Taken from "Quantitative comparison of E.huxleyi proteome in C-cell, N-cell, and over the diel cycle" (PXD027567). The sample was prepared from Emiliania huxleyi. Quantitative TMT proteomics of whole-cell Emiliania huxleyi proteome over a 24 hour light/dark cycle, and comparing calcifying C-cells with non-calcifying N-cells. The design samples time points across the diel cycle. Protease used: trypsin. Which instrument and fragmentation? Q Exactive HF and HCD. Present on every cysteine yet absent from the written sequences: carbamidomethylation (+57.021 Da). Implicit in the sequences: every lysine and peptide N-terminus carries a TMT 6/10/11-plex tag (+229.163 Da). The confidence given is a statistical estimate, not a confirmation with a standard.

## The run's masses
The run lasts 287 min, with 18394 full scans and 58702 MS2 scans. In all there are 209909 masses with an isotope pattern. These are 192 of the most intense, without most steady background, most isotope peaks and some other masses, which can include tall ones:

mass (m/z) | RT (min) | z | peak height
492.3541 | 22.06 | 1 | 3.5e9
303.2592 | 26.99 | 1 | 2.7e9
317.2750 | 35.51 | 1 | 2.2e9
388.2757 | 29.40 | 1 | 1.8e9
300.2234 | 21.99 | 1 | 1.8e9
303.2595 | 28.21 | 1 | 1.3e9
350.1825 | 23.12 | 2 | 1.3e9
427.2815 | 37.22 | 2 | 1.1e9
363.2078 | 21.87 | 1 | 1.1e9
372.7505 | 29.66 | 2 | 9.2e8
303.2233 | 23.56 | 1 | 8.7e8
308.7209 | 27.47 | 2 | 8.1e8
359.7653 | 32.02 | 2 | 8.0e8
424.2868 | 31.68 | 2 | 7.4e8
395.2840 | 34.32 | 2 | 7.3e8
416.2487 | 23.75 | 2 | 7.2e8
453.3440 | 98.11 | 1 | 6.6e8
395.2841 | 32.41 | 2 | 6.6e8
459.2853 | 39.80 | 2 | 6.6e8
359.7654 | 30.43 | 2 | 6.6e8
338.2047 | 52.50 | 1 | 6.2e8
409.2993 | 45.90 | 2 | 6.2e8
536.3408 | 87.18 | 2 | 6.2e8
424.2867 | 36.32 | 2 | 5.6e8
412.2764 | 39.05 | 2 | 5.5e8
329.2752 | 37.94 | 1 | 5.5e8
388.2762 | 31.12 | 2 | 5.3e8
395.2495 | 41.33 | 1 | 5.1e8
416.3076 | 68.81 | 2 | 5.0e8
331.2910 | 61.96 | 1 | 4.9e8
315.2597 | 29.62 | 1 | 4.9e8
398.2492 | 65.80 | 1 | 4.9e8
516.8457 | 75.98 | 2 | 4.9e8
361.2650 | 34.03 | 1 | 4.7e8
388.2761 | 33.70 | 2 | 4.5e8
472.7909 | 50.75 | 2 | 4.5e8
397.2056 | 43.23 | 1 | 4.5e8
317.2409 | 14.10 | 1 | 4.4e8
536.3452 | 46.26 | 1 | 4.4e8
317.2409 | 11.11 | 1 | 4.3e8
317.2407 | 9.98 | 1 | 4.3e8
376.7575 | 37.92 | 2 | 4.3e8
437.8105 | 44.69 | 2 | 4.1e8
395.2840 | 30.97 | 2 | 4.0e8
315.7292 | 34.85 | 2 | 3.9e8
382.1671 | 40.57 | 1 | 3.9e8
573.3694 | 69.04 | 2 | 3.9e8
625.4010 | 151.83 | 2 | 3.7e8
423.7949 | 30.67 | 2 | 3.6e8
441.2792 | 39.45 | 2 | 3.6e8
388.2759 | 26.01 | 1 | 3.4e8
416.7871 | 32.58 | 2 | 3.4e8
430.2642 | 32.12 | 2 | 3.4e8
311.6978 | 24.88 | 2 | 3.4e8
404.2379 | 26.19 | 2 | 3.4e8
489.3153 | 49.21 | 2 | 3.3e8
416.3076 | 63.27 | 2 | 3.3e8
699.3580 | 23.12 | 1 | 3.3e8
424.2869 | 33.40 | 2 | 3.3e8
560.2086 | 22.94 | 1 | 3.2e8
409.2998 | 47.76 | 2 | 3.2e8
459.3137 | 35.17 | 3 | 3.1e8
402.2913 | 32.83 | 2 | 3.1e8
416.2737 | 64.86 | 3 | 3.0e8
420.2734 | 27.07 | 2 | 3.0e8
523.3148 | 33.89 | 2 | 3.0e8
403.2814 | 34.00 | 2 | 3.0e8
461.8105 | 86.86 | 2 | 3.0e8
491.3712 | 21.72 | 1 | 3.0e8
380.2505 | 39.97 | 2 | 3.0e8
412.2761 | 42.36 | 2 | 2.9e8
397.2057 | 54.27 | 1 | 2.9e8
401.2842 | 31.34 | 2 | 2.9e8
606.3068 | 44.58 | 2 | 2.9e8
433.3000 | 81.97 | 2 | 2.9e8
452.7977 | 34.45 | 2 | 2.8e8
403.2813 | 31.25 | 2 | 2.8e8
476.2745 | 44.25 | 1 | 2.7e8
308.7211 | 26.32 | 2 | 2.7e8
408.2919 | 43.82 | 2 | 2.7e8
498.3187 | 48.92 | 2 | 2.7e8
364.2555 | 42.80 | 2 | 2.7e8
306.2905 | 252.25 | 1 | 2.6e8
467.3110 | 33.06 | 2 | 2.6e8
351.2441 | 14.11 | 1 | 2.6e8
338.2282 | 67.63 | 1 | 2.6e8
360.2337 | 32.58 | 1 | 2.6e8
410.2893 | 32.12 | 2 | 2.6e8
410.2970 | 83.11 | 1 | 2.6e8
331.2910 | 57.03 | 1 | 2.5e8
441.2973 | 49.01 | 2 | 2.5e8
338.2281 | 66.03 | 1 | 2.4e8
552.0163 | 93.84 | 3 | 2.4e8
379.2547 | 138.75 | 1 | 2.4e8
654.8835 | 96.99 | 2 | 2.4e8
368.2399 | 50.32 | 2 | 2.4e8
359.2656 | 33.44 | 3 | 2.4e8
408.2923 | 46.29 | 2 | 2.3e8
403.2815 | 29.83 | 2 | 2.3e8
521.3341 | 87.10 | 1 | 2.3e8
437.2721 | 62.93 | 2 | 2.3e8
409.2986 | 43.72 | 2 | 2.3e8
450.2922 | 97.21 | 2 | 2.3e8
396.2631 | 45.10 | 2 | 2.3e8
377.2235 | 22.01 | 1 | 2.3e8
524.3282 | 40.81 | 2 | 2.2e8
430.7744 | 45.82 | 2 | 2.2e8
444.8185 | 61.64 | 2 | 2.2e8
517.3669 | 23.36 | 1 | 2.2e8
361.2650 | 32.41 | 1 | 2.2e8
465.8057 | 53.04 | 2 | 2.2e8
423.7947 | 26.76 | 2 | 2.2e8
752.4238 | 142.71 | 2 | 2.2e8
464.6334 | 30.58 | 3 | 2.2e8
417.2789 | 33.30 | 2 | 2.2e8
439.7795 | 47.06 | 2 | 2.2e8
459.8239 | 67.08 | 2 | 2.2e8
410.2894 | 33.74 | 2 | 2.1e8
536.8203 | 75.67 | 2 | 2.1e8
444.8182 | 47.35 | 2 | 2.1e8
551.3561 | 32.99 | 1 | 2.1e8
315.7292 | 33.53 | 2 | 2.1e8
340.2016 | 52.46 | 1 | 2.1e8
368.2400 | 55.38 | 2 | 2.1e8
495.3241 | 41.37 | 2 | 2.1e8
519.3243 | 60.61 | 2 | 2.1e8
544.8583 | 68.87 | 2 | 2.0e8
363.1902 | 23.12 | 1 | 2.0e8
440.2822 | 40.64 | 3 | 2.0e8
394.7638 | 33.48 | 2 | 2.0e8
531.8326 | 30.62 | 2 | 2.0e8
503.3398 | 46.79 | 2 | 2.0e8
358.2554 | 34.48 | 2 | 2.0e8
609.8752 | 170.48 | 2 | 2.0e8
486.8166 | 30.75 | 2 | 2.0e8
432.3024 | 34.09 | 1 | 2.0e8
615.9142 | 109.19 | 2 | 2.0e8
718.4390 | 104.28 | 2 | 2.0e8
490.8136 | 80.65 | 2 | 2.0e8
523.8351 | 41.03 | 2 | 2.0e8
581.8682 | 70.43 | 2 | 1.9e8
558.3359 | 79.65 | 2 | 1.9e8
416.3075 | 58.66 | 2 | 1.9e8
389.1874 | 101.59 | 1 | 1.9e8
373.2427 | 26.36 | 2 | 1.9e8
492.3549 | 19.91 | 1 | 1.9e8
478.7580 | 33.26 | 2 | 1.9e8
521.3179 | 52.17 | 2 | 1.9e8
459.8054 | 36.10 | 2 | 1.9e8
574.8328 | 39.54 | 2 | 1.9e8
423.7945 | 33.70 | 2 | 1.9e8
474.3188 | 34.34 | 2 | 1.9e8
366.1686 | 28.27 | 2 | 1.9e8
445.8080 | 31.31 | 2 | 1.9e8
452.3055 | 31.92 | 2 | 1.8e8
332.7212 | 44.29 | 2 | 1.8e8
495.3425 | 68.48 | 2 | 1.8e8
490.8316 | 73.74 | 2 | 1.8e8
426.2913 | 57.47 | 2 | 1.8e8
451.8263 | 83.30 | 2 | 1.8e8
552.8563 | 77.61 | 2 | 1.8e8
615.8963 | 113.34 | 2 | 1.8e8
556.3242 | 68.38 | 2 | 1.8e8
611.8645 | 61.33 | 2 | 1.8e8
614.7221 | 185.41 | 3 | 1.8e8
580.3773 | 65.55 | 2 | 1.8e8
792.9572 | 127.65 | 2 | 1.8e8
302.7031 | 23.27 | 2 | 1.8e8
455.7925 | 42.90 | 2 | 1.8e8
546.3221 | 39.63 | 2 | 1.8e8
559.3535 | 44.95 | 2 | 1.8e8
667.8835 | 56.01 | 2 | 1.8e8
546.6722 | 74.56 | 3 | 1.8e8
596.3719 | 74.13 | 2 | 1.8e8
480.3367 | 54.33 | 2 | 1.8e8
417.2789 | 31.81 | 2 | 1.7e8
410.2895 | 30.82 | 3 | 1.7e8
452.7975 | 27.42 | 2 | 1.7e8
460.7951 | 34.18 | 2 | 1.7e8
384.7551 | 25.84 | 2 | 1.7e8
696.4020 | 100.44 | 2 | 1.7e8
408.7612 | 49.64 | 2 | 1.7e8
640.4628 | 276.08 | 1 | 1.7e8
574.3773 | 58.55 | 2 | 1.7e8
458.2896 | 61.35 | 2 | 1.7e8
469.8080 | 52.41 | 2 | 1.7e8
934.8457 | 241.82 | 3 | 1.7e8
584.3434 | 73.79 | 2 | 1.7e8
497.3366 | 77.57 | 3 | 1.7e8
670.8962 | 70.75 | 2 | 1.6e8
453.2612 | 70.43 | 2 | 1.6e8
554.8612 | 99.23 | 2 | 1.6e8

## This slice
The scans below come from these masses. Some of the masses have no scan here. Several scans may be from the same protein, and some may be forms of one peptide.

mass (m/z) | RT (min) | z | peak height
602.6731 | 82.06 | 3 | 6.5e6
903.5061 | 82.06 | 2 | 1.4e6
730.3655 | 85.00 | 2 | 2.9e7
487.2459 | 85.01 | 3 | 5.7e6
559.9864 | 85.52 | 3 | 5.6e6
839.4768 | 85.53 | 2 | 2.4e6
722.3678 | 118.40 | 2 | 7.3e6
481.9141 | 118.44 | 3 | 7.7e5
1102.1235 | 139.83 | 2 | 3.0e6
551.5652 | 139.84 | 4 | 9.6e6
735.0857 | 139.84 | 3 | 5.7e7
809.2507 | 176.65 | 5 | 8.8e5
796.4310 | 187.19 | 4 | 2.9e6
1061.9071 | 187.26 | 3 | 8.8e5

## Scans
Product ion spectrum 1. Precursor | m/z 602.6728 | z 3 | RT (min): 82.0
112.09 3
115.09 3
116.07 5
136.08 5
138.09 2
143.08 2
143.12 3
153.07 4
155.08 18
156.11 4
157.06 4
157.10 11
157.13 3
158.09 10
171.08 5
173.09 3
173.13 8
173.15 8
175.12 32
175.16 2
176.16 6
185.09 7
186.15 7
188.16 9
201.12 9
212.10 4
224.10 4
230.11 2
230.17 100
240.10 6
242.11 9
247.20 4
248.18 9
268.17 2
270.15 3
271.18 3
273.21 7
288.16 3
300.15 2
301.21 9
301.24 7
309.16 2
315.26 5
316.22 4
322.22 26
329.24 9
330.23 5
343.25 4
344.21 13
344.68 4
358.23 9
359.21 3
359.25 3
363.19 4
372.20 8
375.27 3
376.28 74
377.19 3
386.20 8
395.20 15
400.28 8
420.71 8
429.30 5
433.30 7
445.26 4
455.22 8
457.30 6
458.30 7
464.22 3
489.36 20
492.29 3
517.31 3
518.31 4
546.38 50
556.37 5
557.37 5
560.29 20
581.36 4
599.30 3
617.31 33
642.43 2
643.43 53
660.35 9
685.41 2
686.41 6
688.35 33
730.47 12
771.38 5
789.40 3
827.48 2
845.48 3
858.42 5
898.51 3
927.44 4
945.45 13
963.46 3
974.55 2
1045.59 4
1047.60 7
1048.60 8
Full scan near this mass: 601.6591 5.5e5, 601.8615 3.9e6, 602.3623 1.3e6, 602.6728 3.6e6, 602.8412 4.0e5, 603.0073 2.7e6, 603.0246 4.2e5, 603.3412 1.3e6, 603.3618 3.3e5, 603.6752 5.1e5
Putative peptide: QSDGATSSISPGLK (0.99)
Protein: Oxygen-evolving enhancer protein 1 of photosystem II (PSBO_2, R1D369)
Labelled peaks: y1 376.28 | y2 489.36 | y3 546.38 | y4 643.43 | y4++ 322.22 | y5 730.47 | b1 358.23 | b2 445.26 | b3 560.29 | b4 617.31 | b5 688.35 | b6 789.40 | b8 963.46 | y1-NH3 359.25 | b4-H2O 599.30 | b6-H2O 771.38 | b7-H2O 858.42 | b8-H2O 945.45 | a1 330.23 | a5 660.35 | int. GAT-H2O 212.10 | int. SPG-H2O 224.10 | int. GAT 230.11 | int. SPG 242.11 | int. PGL 268.17 | int. SSI-H2O 270.15 | int. SSI 288.16 | cleaved tag 230.17

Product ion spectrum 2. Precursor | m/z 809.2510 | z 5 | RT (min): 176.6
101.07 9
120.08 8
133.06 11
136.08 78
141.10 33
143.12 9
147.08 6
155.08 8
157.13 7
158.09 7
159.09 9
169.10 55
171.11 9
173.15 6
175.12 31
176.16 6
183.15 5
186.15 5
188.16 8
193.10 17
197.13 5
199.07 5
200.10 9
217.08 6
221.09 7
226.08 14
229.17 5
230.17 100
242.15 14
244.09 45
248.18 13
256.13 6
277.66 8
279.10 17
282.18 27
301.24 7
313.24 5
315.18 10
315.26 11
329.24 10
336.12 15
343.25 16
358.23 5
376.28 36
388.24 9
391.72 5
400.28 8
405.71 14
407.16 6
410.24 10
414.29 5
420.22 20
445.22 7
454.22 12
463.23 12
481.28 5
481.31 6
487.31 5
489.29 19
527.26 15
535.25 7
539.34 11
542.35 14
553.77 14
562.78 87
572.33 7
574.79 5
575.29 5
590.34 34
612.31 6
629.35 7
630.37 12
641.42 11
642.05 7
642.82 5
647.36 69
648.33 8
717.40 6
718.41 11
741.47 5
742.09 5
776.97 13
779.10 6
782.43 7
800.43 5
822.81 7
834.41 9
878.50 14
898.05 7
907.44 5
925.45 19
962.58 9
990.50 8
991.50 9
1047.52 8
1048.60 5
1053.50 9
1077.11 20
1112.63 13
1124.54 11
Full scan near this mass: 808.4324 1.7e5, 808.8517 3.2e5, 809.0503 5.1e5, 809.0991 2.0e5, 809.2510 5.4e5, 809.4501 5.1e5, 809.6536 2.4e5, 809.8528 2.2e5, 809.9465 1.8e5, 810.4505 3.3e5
Putative peptide: GTTTGYDQAVALPALQAGGDESLFKENNKK picked at isotope +2 (0.99)
Protein: Oxygen-evolving enhancer protein 1 of photosystem II (PSBO_2, R1D369)
Labelled peaks: y1 376.28 | y4++ 481.31 | y9++ 898.05 | y10++ 962.58 | y10+++ 642.05 | y12++ 1048.60 | y13++ 1077.11 | y13+++ 718.41 | y14++ 1112.63 | y14+++ 742.09 | y18+++ 878.50 | b2 388.24 | b3 489.29 | b4 590.34 | b5 647.36 | b7 925.45 | b8 1053.50 | b9 1124.54 | b4-H2O 572.33 | b5-H2O 629.35 | b7-H2O 907.44 | int. AVA 242.15 | int. ALP 282.18 | int. GYD 336.12 | int. YDQ 407.16 | int. PALQ 410.24 | int. PALQA 481.28 | imm. Q 101.07 | imm. F 120.08 | imm. Y 136.08 | cleaved tag 230.17

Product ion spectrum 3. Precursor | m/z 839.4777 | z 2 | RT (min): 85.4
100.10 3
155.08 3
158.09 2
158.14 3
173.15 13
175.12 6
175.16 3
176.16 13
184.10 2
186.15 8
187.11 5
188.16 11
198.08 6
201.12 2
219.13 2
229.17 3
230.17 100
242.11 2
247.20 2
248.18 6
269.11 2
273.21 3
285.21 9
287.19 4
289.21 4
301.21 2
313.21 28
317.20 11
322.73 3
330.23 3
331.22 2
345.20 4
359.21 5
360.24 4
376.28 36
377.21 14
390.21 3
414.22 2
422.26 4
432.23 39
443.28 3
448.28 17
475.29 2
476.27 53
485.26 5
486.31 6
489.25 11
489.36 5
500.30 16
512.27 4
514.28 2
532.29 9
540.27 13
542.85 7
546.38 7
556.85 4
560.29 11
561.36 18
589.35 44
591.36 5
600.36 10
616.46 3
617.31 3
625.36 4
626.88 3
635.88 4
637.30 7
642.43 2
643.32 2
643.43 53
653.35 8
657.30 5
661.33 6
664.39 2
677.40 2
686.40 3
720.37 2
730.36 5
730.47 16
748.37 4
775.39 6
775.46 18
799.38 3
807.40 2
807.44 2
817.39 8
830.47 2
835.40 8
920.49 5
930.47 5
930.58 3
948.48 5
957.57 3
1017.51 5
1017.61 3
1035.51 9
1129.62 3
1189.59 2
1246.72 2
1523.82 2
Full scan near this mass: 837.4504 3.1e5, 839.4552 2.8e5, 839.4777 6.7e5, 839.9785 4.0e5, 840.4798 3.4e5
Against scan 1, the neutral mass is about 128.06 Da lighter. Recurring here: that scan's y1, y2, y3, y4 and y5. Moved by the same mass: that scan's b2 to 317.20 (b1 here), b3 to 432.23 (b2 here), b4 to 489.25 (b3 here), b5 to 560.29 (b4 here), b6 to 661.33 (b5 here).
Putative peptide: SDGATSSISPGLK (0.99)
Protein: Oxygen-evolving enhancer protein 1 of photosystem II (PSBO_2, R1D369)
Labelled peaks: y1 376.28 | y2 489.36 | y3 546.38 | y4 643.43 | y5 730.47 | y7 930.58 | y8 1017.61 | y11 1246.72 | b1 317.20 | b2 432.23 | b3 489.25 | b4 560.29 | b5 661.33 | b6 748.37 | b7 835.40 | b8 948.48 | b9 1035.51 | b11 1189.59 | y8-H2O++ 500.30 | b2-H2O 414.22 | b5-H2O 643.32 | b6-H2O 730.36 | b7-H2O 817.39 | b8-H2O 930.47 | b9-H2O 1017.51 | a1 289.21 | a4 532.29 | a6 720.37 | a7 807.40 | a8 920.49 | precursor-H2O++ 830.47 | int. SPG 242.11 | cleaved tag 230.17

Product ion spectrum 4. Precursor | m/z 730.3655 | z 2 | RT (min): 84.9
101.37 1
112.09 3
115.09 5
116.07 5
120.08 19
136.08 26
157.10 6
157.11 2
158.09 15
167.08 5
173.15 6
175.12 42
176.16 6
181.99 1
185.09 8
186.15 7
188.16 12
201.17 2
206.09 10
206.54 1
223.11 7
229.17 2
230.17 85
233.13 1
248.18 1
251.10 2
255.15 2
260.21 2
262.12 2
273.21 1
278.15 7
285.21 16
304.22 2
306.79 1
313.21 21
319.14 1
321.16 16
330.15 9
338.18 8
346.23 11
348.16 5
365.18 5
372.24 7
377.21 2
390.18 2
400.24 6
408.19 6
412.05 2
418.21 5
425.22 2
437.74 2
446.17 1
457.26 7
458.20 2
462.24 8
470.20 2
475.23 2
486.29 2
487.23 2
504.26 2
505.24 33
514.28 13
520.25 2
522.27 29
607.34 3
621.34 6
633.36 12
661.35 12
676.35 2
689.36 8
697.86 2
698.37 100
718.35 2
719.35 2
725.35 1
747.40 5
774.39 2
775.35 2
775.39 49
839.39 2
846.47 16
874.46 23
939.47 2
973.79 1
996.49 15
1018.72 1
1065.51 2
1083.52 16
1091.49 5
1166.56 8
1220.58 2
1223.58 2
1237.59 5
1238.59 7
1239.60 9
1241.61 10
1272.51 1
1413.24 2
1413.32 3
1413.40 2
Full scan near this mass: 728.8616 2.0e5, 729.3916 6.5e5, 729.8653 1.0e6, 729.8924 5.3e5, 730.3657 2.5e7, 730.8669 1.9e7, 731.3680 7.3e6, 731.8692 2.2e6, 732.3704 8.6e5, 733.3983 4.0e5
Putative peptide: M(ox)SGGFNVPSYR (0.99)
Protein: Oxygen-evolving enhancer protein 1 of photosystem II (PSBO_2, R1D369)
Labelled peaks: y1 175.12 | y2 338.18 | y3 425.22 | y4 522.27 | y5 621.34 | y8 939.47 | y9 996.49 | y10 1083.52 | b1 377.21 | b5 725.35 | b6 839.39 | y1-H2O 157.11 | y1-NH3 158.09 | y2-NH3 321.16 | y3-NH3 408.19 | y4-H2O 504.26 | y4-NH3 505.24 | y6-NH3 718.35 | y10-H2O 1065.51 | b2-CH4SO 400.24 | b3-CH4SO 457.26 | b4-CH4SO 514.28 | b5-CH4SO 661.35 | b6-CH4SO 775.39 | b7-CH4SO 874.46 | precursor-CH4SO++ 698.37 | int. GGF 262.12 | int. GFN 319.14 | int. PSY-H2O 330.15 | int. PSY 348.16 | int. GFNV 418.21 | imm. R-NH3 112.09 | imm. F 120.08 | imm. Y 136.08 | cleaved tag 230.17

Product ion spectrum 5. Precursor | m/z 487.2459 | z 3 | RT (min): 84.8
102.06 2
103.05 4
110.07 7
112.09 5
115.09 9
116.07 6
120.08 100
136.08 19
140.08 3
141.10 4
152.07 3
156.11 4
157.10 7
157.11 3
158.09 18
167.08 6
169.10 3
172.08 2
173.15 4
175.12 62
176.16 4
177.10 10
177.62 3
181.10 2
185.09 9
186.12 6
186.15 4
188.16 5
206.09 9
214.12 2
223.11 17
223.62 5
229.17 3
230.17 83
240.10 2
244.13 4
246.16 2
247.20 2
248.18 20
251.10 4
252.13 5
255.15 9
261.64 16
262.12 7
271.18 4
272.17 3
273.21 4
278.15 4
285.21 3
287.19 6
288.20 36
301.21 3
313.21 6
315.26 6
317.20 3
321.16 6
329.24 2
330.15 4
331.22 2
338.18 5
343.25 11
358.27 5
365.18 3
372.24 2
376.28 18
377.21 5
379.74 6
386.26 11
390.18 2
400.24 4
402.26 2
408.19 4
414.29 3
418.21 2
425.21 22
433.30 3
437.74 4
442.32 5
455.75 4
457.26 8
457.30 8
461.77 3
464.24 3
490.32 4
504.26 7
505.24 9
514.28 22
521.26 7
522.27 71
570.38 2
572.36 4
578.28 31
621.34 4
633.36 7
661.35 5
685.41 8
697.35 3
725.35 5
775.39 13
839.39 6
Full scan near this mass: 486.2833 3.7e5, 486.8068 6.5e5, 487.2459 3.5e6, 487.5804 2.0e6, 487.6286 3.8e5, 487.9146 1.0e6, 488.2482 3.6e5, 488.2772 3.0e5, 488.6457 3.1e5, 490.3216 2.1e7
The same neutral mass as scan 4, in a different charge state and at about the same time. Shared peaks include that scan's b1, b5, b6, y1, y2, y3, y4 and y5.
Putative peptide: M(ox)SGGFNVPSYR (0.99)
Protein: Oxygen-evolving enhancer protein 1 of photosystem II (PSBO_2, R1D369)
Labelled peaks: y1 175.12 | y2 338.18 | y3 425.21 | y4 522.27 | y4++ 261.64 | y5 621.34 | b1 377.21 | b2 464.24 | b3 521.26 | b4 578.28 | b5 725.35 | b6 839.39 | y1-H2O 157.11 | y1-NH3 158.09 | y2-NH3 321.16 | y3-NH3 408.19 | y4-H2O 504.26 | y4-NH3 505.24 | b2-CH4SO 400.24 | b3-CH4SO 457.26 | b4-CH4SO 514.28 | b5-CH4SO 661.35 | b6-CH4SO 775.39 | a5 697.35 | int. PS-CO 157.10 | int. PS-H2O 167.08 | int. PS 185.09 | int. NV-CO 186.12 | int. NV 214.12 | int. SY-CO 223.11 | int. SY 251.10 | int. FN 262.12 | int. GFNV 418.21 | imm. R-NH3 112.09 | imm. F 120.08 | imm. Y 136.08 | cleaved tag 230.17

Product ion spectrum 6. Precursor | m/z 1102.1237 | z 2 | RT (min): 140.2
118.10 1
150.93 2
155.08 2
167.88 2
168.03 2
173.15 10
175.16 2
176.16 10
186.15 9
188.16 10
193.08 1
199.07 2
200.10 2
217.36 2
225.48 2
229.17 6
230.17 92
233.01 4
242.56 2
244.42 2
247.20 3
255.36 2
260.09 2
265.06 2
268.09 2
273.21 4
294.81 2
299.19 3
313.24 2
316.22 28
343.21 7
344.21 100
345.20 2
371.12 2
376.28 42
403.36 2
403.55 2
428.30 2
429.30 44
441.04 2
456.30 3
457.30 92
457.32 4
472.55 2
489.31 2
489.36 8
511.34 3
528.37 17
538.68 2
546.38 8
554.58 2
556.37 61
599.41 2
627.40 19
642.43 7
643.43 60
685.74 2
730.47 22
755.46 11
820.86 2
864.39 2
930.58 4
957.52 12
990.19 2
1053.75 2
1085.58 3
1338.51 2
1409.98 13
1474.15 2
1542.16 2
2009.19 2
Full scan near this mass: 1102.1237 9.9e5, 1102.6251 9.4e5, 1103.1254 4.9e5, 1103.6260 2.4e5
Against scan 1, this peptide measures about 397.24 Da heavier. Recurring here: scan 1's y1, y2, y3, y4 and y5. Shifted by that mass: scan 1's b1 to 755.46 (b5 here), b3 to 957.52 (b7 here), b5 to 1085.58 (b9 here).
Putative peptide: NLVAQSDGATSSISPGLK (0.99)
Protein: Oxygen-evolving enhancer protein 1 of photosystem II (PSBO_2, R1D369)
Labelled peaks: y1 376.28 | y2 489.36 | y3 546.38 | y4 643.43 | y5 730.47 | y7 930.58 | b1 344.21 | b2 457.30 | b3 556.37 | b4 627.40 | b5 755.46 | b7 957.52 | b9 1085.58 | a1 316.22 | a2 429.30 | a3 528.37 | a4 599.41 | int. PG 155.08 | int. AQ 200.10 | int. SDG 260.09 | cleaved tag 230.17

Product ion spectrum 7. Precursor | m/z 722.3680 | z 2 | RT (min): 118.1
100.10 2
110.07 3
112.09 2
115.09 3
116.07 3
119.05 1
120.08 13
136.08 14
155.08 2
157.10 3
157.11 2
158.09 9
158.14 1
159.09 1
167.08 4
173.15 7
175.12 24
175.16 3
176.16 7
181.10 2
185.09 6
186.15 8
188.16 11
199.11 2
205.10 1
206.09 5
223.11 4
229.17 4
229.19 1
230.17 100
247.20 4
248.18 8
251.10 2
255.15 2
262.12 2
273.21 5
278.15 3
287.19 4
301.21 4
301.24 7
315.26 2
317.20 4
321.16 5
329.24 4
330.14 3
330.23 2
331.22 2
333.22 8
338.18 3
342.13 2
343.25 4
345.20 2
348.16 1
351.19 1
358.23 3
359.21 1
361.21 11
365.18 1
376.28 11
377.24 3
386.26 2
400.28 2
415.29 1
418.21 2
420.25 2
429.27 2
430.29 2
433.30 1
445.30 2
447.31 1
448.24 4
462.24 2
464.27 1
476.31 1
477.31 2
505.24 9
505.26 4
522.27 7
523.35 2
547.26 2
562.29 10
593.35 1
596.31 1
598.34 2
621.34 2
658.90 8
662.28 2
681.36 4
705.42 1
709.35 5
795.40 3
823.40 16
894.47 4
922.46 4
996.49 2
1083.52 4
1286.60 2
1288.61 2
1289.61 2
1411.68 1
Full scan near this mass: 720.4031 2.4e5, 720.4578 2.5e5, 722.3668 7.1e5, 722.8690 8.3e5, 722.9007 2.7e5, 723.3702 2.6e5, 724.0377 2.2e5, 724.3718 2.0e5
Against scan 5, this peptide measures about 15.99 Da lighter. Shared peaks include that scan's y1, y2, y4 and y5. Shifted by that mass: scan 5's b1 to 361.21, b2 to 448.24, b3 to 505.26, b4 to 562.29, b5 to 709.35.
Putative peptide: MSGGFNVPSYR (0.99)
Protein: Oxygen-evolving enhancer protein 1 of photosystem II (PSBO_2, R1D369)
Labelled peaks: y1 175.12 | y2 338.18 | y4 522.27 | y5 621.34 | y9 996.49 | y10 1083.52 | b1 361.21 | b2 448.24 | b3 505.26 | b4 562.29 | b5 709.35 | b6 823.40 | b7 922.46 | y1-H2O 157.11 | y1-NH3 158.09 | y2-NH3 321.16 | y4-NH3 505.24 | a1 333.22 | a2 420.25 | a5 681.36 | a6 795.40 | a7 894.47 | int. GGF 262.12 | int. PSY-H2O 330.14 | int. PSY 348.16 | int. GFNV 418.21 | imm. R-NH3 112.09 | imm. F 120.08 | imm. Y 136.08 | cleaved tag 230.17

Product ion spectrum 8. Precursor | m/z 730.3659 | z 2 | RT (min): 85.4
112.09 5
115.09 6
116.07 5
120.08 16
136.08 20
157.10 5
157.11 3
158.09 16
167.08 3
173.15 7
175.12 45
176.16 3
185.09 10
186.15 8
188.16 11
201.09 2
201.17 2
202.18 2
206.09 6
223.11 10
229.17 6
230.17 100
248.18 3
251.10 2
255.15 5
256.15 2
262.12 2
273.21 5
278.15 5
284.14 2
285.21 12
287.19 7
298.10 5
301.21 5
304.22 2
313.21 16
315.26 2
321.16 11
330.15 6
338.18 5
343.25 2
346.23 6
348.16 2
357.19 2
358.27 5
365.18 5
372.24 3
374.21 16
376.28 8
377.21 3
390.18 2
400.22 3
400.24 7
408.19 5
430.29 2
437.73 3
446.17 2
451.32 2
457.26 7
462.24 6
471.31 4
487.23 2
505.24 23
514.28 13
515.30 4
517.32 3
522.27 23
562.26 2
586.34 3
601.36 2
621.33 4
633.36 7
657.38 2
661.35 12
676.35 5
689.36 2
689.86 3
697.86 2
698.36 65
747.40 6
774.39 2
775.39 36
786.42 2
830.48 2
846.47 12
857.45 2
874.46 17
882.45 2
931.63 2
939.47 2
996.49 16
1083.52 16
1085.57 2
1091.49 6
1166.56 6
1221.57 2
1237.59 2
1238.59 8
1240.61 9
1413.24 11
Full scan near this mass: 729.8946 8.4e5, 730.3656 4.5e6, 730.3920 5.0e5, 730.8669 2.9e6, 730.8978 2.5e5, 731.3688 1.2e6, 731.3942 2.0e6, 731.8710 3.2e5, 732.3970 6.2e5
Same precursor as scan 4. Shared peaks include that scan's b1, y1, y2, y4, y5, y8, y9 and y10.
Putative peptide: M(ox)SGGFNVPSYR (0.99)
Protein: Oxygen-evolving enhancer protein 1 of photosystem II (PSBO_2, R1D369)
Labelled peaks: y1 175.12 | y2 338.18 | y4 522.27 | y5 621.33 | y7 882.45 | y8 939.47 | y9 996.49 | y10 1083.52 | b1 377.21 | y1-H2O 157.11 | y1-NH3 158.09 | y2-NH3 321.16 | y3-NH3 408.19 | y4-NH3 505.24 | b2-CH4SO 400.24 | b3-CH4SO 457.26 | b4-CH4SO 514.28 | b5-CH4SO 661.35 | b6-CH4SO 775.39 | b7-CH4SO 874.46 | precursor-CH4SO++ 698.36 | int. GGF 262.12 | int. PSY-H2O 330.15 | int. PSY 348.16 | imm. R-NH3 112.09 | imm. F 120.08 | imm. Y 136.08 | cleaved tag 230.17

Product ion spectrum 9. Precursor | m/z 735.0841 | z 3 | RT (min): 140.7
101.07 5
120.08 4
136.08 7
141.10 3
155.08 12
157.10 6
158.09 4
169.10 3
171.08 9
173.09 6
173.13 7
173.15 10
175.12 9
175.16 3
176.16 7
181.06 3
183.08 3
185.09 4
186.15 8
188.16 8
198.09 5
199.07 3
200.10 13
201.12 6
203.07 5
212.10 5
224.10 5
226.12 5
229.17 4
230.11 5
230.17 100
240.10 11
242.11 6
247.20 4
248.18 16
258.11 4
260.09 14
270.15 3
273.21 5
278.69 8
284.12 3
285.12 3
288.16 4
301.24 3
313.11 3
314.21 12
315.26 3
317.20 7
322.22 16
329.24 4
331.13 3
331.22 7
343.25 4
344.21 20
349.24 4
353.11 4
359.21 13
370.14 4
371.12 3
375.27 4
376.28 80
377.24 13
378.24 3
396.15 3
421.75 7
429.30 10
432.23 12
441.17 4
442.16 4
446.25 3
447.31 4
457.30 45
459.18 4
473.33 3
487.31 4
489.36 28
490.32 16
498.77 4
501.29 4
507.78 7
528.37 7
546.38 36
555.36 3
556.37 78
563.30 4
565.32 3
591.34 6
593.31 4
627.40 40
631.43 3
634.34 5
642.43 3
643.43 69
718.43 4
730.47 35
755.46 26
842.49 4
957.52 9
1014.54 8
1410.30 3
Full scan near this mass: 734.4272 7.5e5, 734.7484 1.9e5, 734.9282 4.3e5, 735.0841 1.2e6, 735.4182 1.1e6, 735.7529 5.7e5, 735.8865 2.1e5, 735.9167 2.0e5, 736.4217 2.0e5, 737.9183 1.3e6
The same neutral mass as scan 6, at another charge and at about the same time. Shared peaks include that scan's b4, b5, b7, y1, y2, y3, y4 and y5.
Putative peptide: NLVAQSDGATSSISPGLK (0.99)
Protein: Oxygen-evolving enhancer protein 1 of photosystem II (PSBO_2, R1D369)
Labelled peaks: y1 376.28 | y2 489.36 | y3 546.38 | y4 643.43 | y4++ 322.22 | y5 730.47 | b1 344.21 | b2 457.30 | b3 556.37 | b4 627.40 | b5 755.46 | b6 842.49 | b7 957.52 | b8 1014.54 | a2 429.30 | a3 528.37 | int. PG 155.08 | int. SP-CO 157.10 | int. AT 173.09 | int. SI-CO 173.13 | int. SP 185.09 | int. AQ 200.10 | int. SI 201.12 | int. SD 203.07 | int. GAT-H2O 212.10 | int. SPG-H2O 224.10 | int. GAT 230.11 | int. SPG 242.11 | int. SDG 260.09 | int. SSI-H2O 270.15 | int. SSI 288.16 | int. QSD-H2O 313.11 | int. QSD 331.13 | imm. Q 101.07 | cleaved tag 230.17

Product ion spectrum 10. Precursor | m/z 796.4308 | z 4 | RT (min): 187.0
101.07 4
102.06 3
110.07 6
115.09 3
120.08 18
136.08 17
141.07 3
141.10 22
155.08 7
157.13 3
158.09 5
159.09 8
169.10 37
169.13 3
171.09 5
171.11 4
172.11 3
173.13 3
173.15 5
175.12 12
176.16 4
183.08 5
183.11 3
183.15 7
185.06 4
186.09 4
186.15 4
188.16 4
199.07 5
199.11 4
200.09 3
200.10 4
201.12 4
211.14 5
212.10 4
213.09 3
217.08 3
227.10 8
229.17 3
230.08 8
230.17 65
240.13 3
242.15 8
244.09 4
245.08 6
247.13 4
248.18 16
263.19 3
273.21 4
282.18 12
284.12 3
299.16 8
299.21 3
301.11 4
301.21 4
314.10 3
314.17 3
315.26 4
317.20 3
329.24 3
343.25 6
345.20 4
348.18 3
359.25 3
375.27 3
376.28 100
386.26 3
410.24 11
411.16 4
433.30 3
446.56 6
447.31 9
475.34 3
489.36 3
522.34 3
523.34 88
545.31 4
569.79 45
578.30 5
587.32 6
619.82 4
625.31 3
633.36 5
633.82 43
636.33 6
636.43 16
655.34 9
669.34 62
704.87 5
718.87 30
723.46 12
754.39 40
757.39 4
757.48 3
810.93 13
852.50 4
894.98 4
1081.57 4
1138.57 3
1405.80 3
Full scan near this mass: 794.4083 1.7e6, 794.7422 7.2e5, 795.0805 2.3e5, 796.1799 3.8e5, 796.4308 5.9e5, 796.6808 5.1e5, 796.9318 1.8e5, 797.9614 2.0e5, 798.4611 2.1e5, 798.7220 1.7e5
Putative peptide: GRGTTTGYDQAVALPALQAGGDESLFK picked at isotope +1 (0.99)
Protein: Oxygen-evolving enhancer protein 1 of photosystem II (PSBO_2, R1D369)
Labelled peaks: y1 376.28 | y2 523.34 | y3 636.43 | y4 723.46 | y5 852.50 | y8 1081.57 | b9 1138.57 | b9++ 569.79 | b10++ 633.82 | b11++ 669.34 | b12++ 718.87 | b13++ 754.39 | b14++ 810.93 | b16++ 894.98 | y1-NH3 359.25 | b3-NH3++ 242.15 | b10-NH3++ 625.31 | int. PA-CO 141.10 | int. PA 169.10 | int. AV 171.11 | int. QA-CO 172.11 | int. SL-CO 173.13 | int. SL-H2O 183.11 | int. LP-CO 183.15 | int. AGG 186.09 | int. ES-H2O 199.07 | int. QA 200.10 | int. SL 201.12 | int. LP 211.14 | int. ES 217.08 | int. GGD 230.08 | int. DQ 244.09 | int. DE 245.08 | int. ALP 282.18 | int. AGGD 301.11 | int. PALQ 410.24 | imm. Q 101.07 | imm. E 102.06 | imm. F 120.08 | imm. Y 136.08 | cleaved tag 230.17

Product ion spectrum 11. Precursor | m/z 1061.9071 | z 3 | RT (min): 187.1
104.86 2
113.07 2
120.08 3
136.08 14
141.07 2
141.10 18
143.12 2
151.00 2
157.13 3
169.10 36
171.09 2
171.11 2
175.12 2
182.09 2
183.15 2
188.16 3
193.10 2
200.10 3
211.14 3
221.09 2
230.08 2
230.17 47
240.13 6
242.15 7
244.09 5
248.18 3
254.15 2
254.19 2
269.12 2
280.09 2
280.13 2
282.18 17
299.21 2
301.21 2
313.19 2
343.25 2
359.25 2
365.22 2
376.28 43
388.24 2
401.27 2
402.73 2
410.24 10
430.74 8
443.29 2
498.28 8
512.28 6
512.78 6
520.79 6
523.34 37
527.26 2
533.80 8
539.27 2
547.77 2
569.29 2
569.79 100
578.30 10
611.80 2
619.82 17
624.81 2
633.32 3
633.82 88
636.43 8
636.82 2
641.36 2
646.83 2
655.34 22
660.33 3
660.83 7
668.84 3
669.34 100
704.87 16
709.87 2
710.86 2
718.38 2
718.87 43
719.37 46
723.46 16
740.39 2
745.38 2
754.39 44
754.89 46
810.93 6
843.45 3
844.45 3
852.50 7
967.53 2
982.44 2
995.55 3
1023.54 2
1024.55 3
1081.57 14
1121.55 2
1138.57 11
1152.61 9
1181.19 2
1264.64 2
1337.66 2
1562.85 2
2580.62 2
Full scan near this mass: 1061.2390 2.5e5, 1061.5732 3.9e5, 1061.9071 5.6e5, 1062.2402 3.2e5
Putative peptide: GRGTTTGYDQAVALPALQAGGDESLFK picked at isotope +2 (0.99)
Protein: Oxygen-evolving enhancer protein 1 of photosystem II (PSBO_2, R1D369)
Labelled peaks: y1 376.28 | y2 523.34 | y3 636.43 | y4 723.46 | y5 852.50 | y6 967.53 | y7 1024.55 | y7++ 512.78 | y8 1081.57 | y9 1152.61 | b2 443.29 | b7++ 430.74 | b8 1023.54 | b8++ 512.28 | b9 1138.57 | b9++ 569.79 | b10++ 633.82 | b11 1337.66 | b11++ 669.34 | b12++ 718.87 | b13++ 754.39 | b14++ 810.93 | y1-NH3 359.25 | b3-NH3++ 242.15 | b7-NH3 843.45 | b9-NH3 1121.55 | b10-H2O++ 624.81 | b11-H2O++ 660.33 | b11-NH3++ 660.83 | b12-H2O++ 709.87 | b13-H2O++ 745.38 | a8 995.55 | int. PA-CO 141.10 | int. AV-CO 143.12 | int. PA 169.10 | int. AV 171.11 | int. LP-CO 183.15 | int. GY-CO 193.10 | int. QA 200.10 | int. LP 211.14 | int. GY 221.09 | int. GGD 230.08 | int. DQ 244.09 | int. ALP 282.18 | int. ALQ 313.19 | int. PALQ 410.24 | imm. F 120.08 | imm. Y 136.08 | cleaved tag 230.17 | b12++ isotope 719.37 | b13++ isotope 754.89 | b7-NH3 isotope 844.45

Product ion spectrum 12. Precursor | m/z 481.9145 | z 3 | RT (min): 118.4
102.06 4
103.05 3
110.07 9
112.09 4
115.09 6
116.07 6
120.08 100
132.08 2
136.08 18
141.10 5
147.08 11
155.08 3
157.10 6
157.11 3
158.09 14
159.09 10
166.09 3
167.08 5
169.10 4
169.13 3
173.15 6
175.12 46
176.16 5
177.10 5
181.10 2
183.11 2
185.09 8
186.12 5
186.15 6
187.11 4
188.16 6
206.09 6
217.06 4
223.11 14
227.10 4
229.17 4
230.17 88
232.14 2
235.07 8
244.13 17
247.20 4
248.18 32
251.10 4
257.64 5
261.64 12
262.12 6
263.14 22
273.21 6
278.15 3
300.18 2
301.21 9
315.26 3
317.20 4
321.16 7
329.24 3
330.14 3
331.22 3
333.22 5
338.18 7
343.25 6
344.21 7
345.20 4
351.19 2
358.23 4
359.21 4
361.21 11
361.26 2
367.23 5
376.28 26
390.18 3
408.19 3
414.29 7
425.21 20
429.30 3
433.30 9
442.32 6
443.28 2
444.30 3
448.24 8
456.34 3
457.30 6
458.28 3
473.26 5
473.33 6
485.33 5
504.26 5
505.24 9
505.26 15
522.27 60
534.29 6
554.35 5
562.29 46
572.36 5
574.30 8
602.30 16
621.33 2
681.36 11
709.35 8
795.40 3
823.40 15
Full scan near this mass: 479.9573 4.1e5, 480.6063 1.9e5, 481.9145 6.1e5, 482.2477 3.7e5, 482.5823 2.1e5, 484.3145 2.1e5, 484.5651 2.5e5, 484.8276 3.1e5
Same neutral mass as scan 7, at another charge and at about the same time. The peaks in common include that scan's b3, b4, b5, b6, y1, y2, y4 and y5.
Putative peptide: MSGGFNVPSYR (0.99)
Protein: Oxygen-evolving enhancer protein 1 of photosystem II (PSBO_2, R1D369)
Labelled peaks: y1 175.12 | y2 338.18 | y3 425.21 | y4 522.27 | y4++ 261.64 | y5 621.33 | b1 361.21 | b2 448.24 | b3 505.26 | b4 562.29 | b5 709.35 | b6 823.40 | y1-H2O 157.11 | y1-NH3 158.09 | y2-NH3 321.16 | y3-NH3 408.19 | y4-H2O 504.26 | y4-NH3 505.24 | a1 333.22 | a4 534.29 | a5 681.36 | a6 795.40 | int. PS-CO 157.10 | int. PS-H2O 167.08 | int. PS 185.09 | int. SY-CO 223.11 | int. SY 251.10 | int. FN 262.12 | imm. R-NH3 112.09 | imm. F 120.08 | imm. Y 136.08 | cleaved tag 230.17

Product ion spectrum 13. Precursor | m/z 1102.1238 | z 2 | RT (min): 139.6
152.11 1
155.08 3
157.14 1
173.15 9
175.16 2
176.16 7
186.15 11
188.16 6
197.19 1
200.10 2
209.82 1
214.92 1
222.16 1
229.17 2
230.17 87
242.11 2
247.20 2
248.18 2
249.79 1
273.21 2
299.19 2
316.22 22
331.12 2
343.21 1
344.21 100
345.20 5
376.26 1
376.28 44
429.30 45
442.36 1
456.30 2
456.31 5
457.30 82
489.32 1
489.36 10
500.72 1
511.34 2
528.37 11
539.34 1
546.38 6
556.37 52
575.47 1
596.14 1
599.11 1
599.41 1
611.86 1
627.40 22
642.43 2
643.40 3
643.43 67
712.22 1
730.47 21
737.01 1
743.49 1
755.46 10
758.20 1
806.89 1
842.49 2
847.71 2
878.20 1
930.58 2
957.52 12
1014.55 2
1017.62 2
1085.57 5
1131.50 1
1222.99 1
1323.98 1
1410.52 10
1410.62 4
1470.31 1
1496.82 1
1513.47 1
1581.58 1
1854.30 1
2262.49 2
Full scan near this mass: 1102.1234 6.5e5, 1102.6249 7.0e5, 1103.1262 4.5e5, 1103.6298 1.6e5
The same precursor as scan 6. The peaks in common include scan 6's b7, b9, y1, y2, y3, y4, y5 and y7.
Putative peptide: NLVAQSDGATSSISPGLK (0.99)
Protein: Oxygen-evolving enhancer protein 1 of photosystem II (PSBO_2, R1D369)
Labelled peaks: y1 376.28 | y2 489.36 | y3 546.38 | y4 643.43 | y5 730.47 | y7 930.58 | y8 1017.62 | b1 344.21 | b2 457.30 | b3 556.37 | b4 627.40 | b5 755.46 | b6 842.49 | b7 957.52 | b8 1014.55 | b9 1085.57 | b3-NH3 539.34 | a1 316.22 | a2 429.30 | a3 528.37 | a4 599.41 | int. PG 155.08 | int. AQ 200.10 | int. SPG 242.11 | int. QSD 331.12 | cleaved tag 230.17

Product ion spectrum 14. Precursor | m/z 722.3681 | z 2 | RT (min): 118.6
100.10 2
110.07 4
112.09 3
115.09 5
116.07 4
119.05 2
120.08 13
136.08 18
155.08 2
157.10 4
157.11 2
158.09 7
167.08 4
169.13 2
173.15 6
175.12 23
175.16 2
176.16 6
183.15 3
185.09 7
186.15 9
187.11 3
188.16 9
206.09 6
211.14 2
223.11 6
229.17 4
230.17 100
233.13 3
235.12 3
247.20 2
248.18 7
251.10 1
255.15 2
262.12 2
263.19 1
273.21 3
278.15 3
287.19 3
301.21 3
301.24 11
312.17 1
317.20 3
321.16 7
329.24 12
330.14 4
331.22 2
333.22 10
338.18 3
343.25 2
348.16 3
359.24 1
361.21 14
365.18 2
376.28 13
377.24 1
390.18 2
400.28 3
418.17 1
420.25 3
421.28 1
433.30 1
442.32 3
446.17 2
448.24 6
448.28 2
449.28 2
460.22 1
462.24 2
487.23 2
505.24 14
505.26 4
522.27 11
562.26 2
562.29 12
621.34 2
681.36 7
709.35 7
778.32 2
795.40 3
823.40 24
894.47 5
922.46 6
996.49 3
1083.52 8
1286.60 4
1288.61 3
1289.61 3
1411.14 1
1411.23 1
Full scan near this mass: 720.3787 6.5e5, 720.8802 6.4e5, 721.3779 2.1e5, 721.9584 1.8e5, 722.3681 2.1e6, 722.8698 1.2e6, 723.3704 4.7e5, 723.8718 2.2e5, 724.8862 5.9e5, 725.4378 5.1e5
The same neutral mass as scan 12, in a different charge state and at about the same time. Shared peaks include scan 12's b3, b4, b5, b6, y1, y2, y4 and y5.
Putative peptide: MSGGFNVPSYR (0.99)
Protein: Oxygen-evolving enhancer protein 1 of photosystem II (PSBO_2, R1D369)
Labelled peaks: y1 175.12 | y2 338.18 | y4 522.27 | y5 621.34 | y9 996.49 | y10 1083.52 | b1 361.21 | b2 448.24 | b3 505.26 | b4 562.29 | b5 709.35 | b6 823.40 | b7 922.46 | y1-H2O 157.11 | y1-NH3 158.09 | y2-NH3 321.16 | y4-NH3 505.24 | a1 333.22 | a2 420.25 | a5 681.36 | a6 795.40 | a7 894.47 | int. GGF 262.12 | int. PSY-H2O 330.14 | int. PSY 348.16 | imm. R-NH3 112.09 | imm. F 120.08 | imm. Y 136.08 | cleaved tag 230.17

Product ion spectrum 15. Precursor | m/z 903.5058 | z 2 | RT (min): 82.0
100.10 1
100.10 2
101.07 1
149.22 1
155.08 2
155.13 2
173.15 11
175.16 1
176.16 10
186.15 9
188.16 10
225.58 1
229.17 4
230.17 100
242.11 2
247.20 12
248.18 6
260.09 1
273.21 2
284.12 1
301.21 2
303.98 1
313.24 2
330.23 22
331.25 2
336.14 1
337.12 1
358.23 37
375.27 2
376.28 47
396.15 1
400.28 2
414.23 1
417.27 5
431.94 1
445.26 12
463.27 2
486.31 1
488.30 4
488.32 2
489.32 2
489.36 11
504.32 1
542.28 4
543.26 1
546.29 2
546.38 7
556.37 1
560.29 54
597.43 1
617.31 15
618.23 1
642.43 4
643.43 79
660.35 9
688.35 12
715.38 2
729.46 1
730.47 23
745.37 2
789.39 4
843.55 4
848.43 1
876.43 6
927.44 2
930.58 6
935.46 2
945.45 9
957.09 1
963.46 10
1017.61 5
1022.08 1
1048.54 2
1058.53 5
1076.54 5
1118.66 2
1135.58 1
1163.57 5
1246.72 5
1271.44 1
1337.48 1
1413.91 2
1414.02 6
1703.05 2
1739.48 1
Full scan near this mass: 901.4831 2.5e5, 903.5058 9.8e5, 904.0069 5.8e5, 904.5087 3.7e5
Same neutral mass as scan 1, at another charge and at about the same time. Recurring here: that scan's b5, b6, b8, y1, y2, y3, y4 and y5.
Putative peptide: QSDGATSSISPGLK (0.99)
Protein: Oxygen-evolving enhancer protein 1 of photosystem II (PSBO_2, R1D369)
Labelled peaks: y1 376.28 | y2 489.36 | y3 546.38 | y4 643.43 | y5 730.47 | y6 843.55 | y7 930.58 | y8 1017.61 | y9 1118.66 | y11 1246.72 | b1 358.23 | b2 445.26 | b3 560.29 | b4 617.31 | b5 688.35 | b6 789.39 | b7 876.43 | b8 963.46 | b9 1076.54 | b10 1163.57 | b3-H2O 542.28 | b3-NH3 543.26 | b8-H2O 945.45 | b9-H2O 1058.53 | a1 330.23 | a2 417.27 | a5 660.35 | a7 848.43 | a8 935.46 | a9 1048.54 | a10 1135.58 | int. PG 155.08 | int. SPG 242.11 | int. SDG 260.09 | imm. Q 101.07 | cleaved tag 230.17

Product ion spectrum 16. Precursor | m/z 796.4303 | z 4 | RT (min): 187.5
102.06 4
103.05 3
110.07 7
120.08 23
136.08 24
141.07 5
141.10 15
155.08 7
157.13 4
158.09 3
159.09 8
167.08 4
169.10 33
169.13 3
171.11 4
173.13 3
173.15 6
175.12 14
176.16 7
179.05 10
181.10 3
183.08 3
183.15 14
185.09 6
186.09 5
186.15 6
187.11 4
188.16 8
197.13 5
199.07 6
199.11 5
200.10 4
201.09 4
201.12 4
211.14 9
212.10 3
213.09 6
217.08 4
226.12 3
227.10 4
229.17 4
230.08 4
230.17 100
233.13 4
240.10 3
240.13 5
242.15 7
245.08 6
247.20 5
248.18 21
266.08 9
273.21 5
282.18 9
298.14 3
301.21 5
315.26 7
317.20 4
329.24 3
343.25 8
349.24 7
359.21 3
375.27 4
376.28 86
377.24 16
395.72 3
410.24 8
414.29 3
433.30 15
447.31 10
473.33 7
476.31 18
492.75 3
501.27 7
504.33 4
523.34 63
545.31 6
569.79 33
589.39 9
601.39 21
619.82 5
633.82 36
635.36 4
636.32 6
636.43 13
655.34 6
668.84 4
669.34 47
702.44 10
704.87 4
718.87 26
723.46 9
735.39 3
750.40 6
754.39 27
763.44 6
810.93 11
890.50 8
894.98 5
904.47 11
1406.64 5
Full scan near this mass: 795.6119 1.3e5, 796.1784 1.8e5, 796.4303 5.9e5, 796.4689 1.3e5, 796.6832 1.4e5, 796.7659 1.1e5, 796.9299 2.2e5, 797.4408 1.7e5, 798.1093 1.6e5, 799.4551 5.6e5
Putative peptide: GRGTTTGYDQAVALPALQAGGDESLFK picked at isotope +1 (0.90)
Protein: Oxygen-evolving enhancer protein 1 of photosystem II (PSBO_2, R1D369)
Labelled peaks: y1 376.28 | y2 523.34 | y3 636.43 | y4 723.46 | b9++ 569.79 | b10++ 633.82 | b11++ 669.34 | b12++ 718.87 | b13++ 754.39 | b14++ 810.93 | b16++ 894.98 | b3-NH3++ 242.15 | int. AGG 186.09 | int. GGD 230.08 | int. ALP 282.18 | int. PALQ 410.24 | imm. E 102.06 | imm. F 120.08 | imm. Y 136.08 | cleaved tag 230.17

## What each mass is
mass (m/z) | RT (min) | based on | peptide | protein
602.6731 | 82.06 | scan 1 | QSDGATSSISPGLK | Oxygen-evolving enhancer protein 1 of photosystem II (R1D369)
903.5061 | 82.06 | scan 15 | QSDGATSSISPGLK | Oxygen-evolving enhancer protein 1 of photosystem II (R1D369)
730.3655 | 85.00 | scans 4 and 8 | M(ox)SGGFNVPSYR | Oxygen-evolving enhancer protein 1 of photosystem II (R1D369)
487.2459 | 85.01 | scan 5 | M(ox)SGGFNVPSYR | Oxygen-evolving enhancer protein 1 of photosystem II (R1D369)
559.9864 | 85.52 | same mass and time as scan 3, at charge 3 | SDGATSSISPGLK | Oxygen-evolving enhancer protein 1 of photosystem II (R1D369)
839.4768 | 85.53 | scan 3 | SDGATSSISPGLK | Oxygen-evolving enhancer protein 1 of photosystem II (R1D369)
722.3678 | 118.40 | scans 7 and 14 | MSGGFNVPSYR | Oxygen-evolving enhancer protein 1 of photosystem II (R1D369)
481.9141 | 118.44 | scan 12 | MSGGFNVPSYR | Oxygen-evolving enhancer protein 1 of photosystem II (R1D369)
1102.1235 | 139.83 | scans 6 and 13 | NLVAQSDGATSSISPGLK | Oxygen-evolving enhancer protein 1 of photosystem II (R1D369)
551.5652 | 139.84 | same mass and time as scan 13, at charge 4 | NLVAQSDGATSSISPGLK | Oxygen-evolving enhancer protein 1 of photosystem II (R1D369)
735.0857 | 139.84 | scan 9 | NLVAQSDGATSSISPGLK | Oxygen-evolving enhancer protein 1 of photosystem II (R1D369)
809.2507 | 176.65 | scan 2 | GTTTGYDQAVALPALQAGGDESLFKENNKK picked at isotope +2 | Oxygen-evolving enhancer protein 1 of photosystem II (R1D369)
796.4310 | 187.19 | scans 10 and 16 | GRGTTTGYDQAVALPALQAGGDESLFK picked at isotope +1 | Oxygen-evolving enhancer protein 1 of photosystem II (R1D369)
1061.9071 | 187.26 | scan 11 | GRGTTTGYDQAVALPALQAGGDESLFK picked at isotope +2 | Oxygen-evolving enhancer protein 1 of photosystem II (R1D369)

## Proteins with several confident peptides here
- Scans 1, 2, 3, 4, 5, 6, 7, 8, 9, 10, 11, 12, 13, 14, 15 and 16: 6 peptides of Oxygen-evolving enhancer protein 1 of photosystem II (PSBO_2, R1D369). These scans cover residues 189-217 and 226-257 of its 314 residues.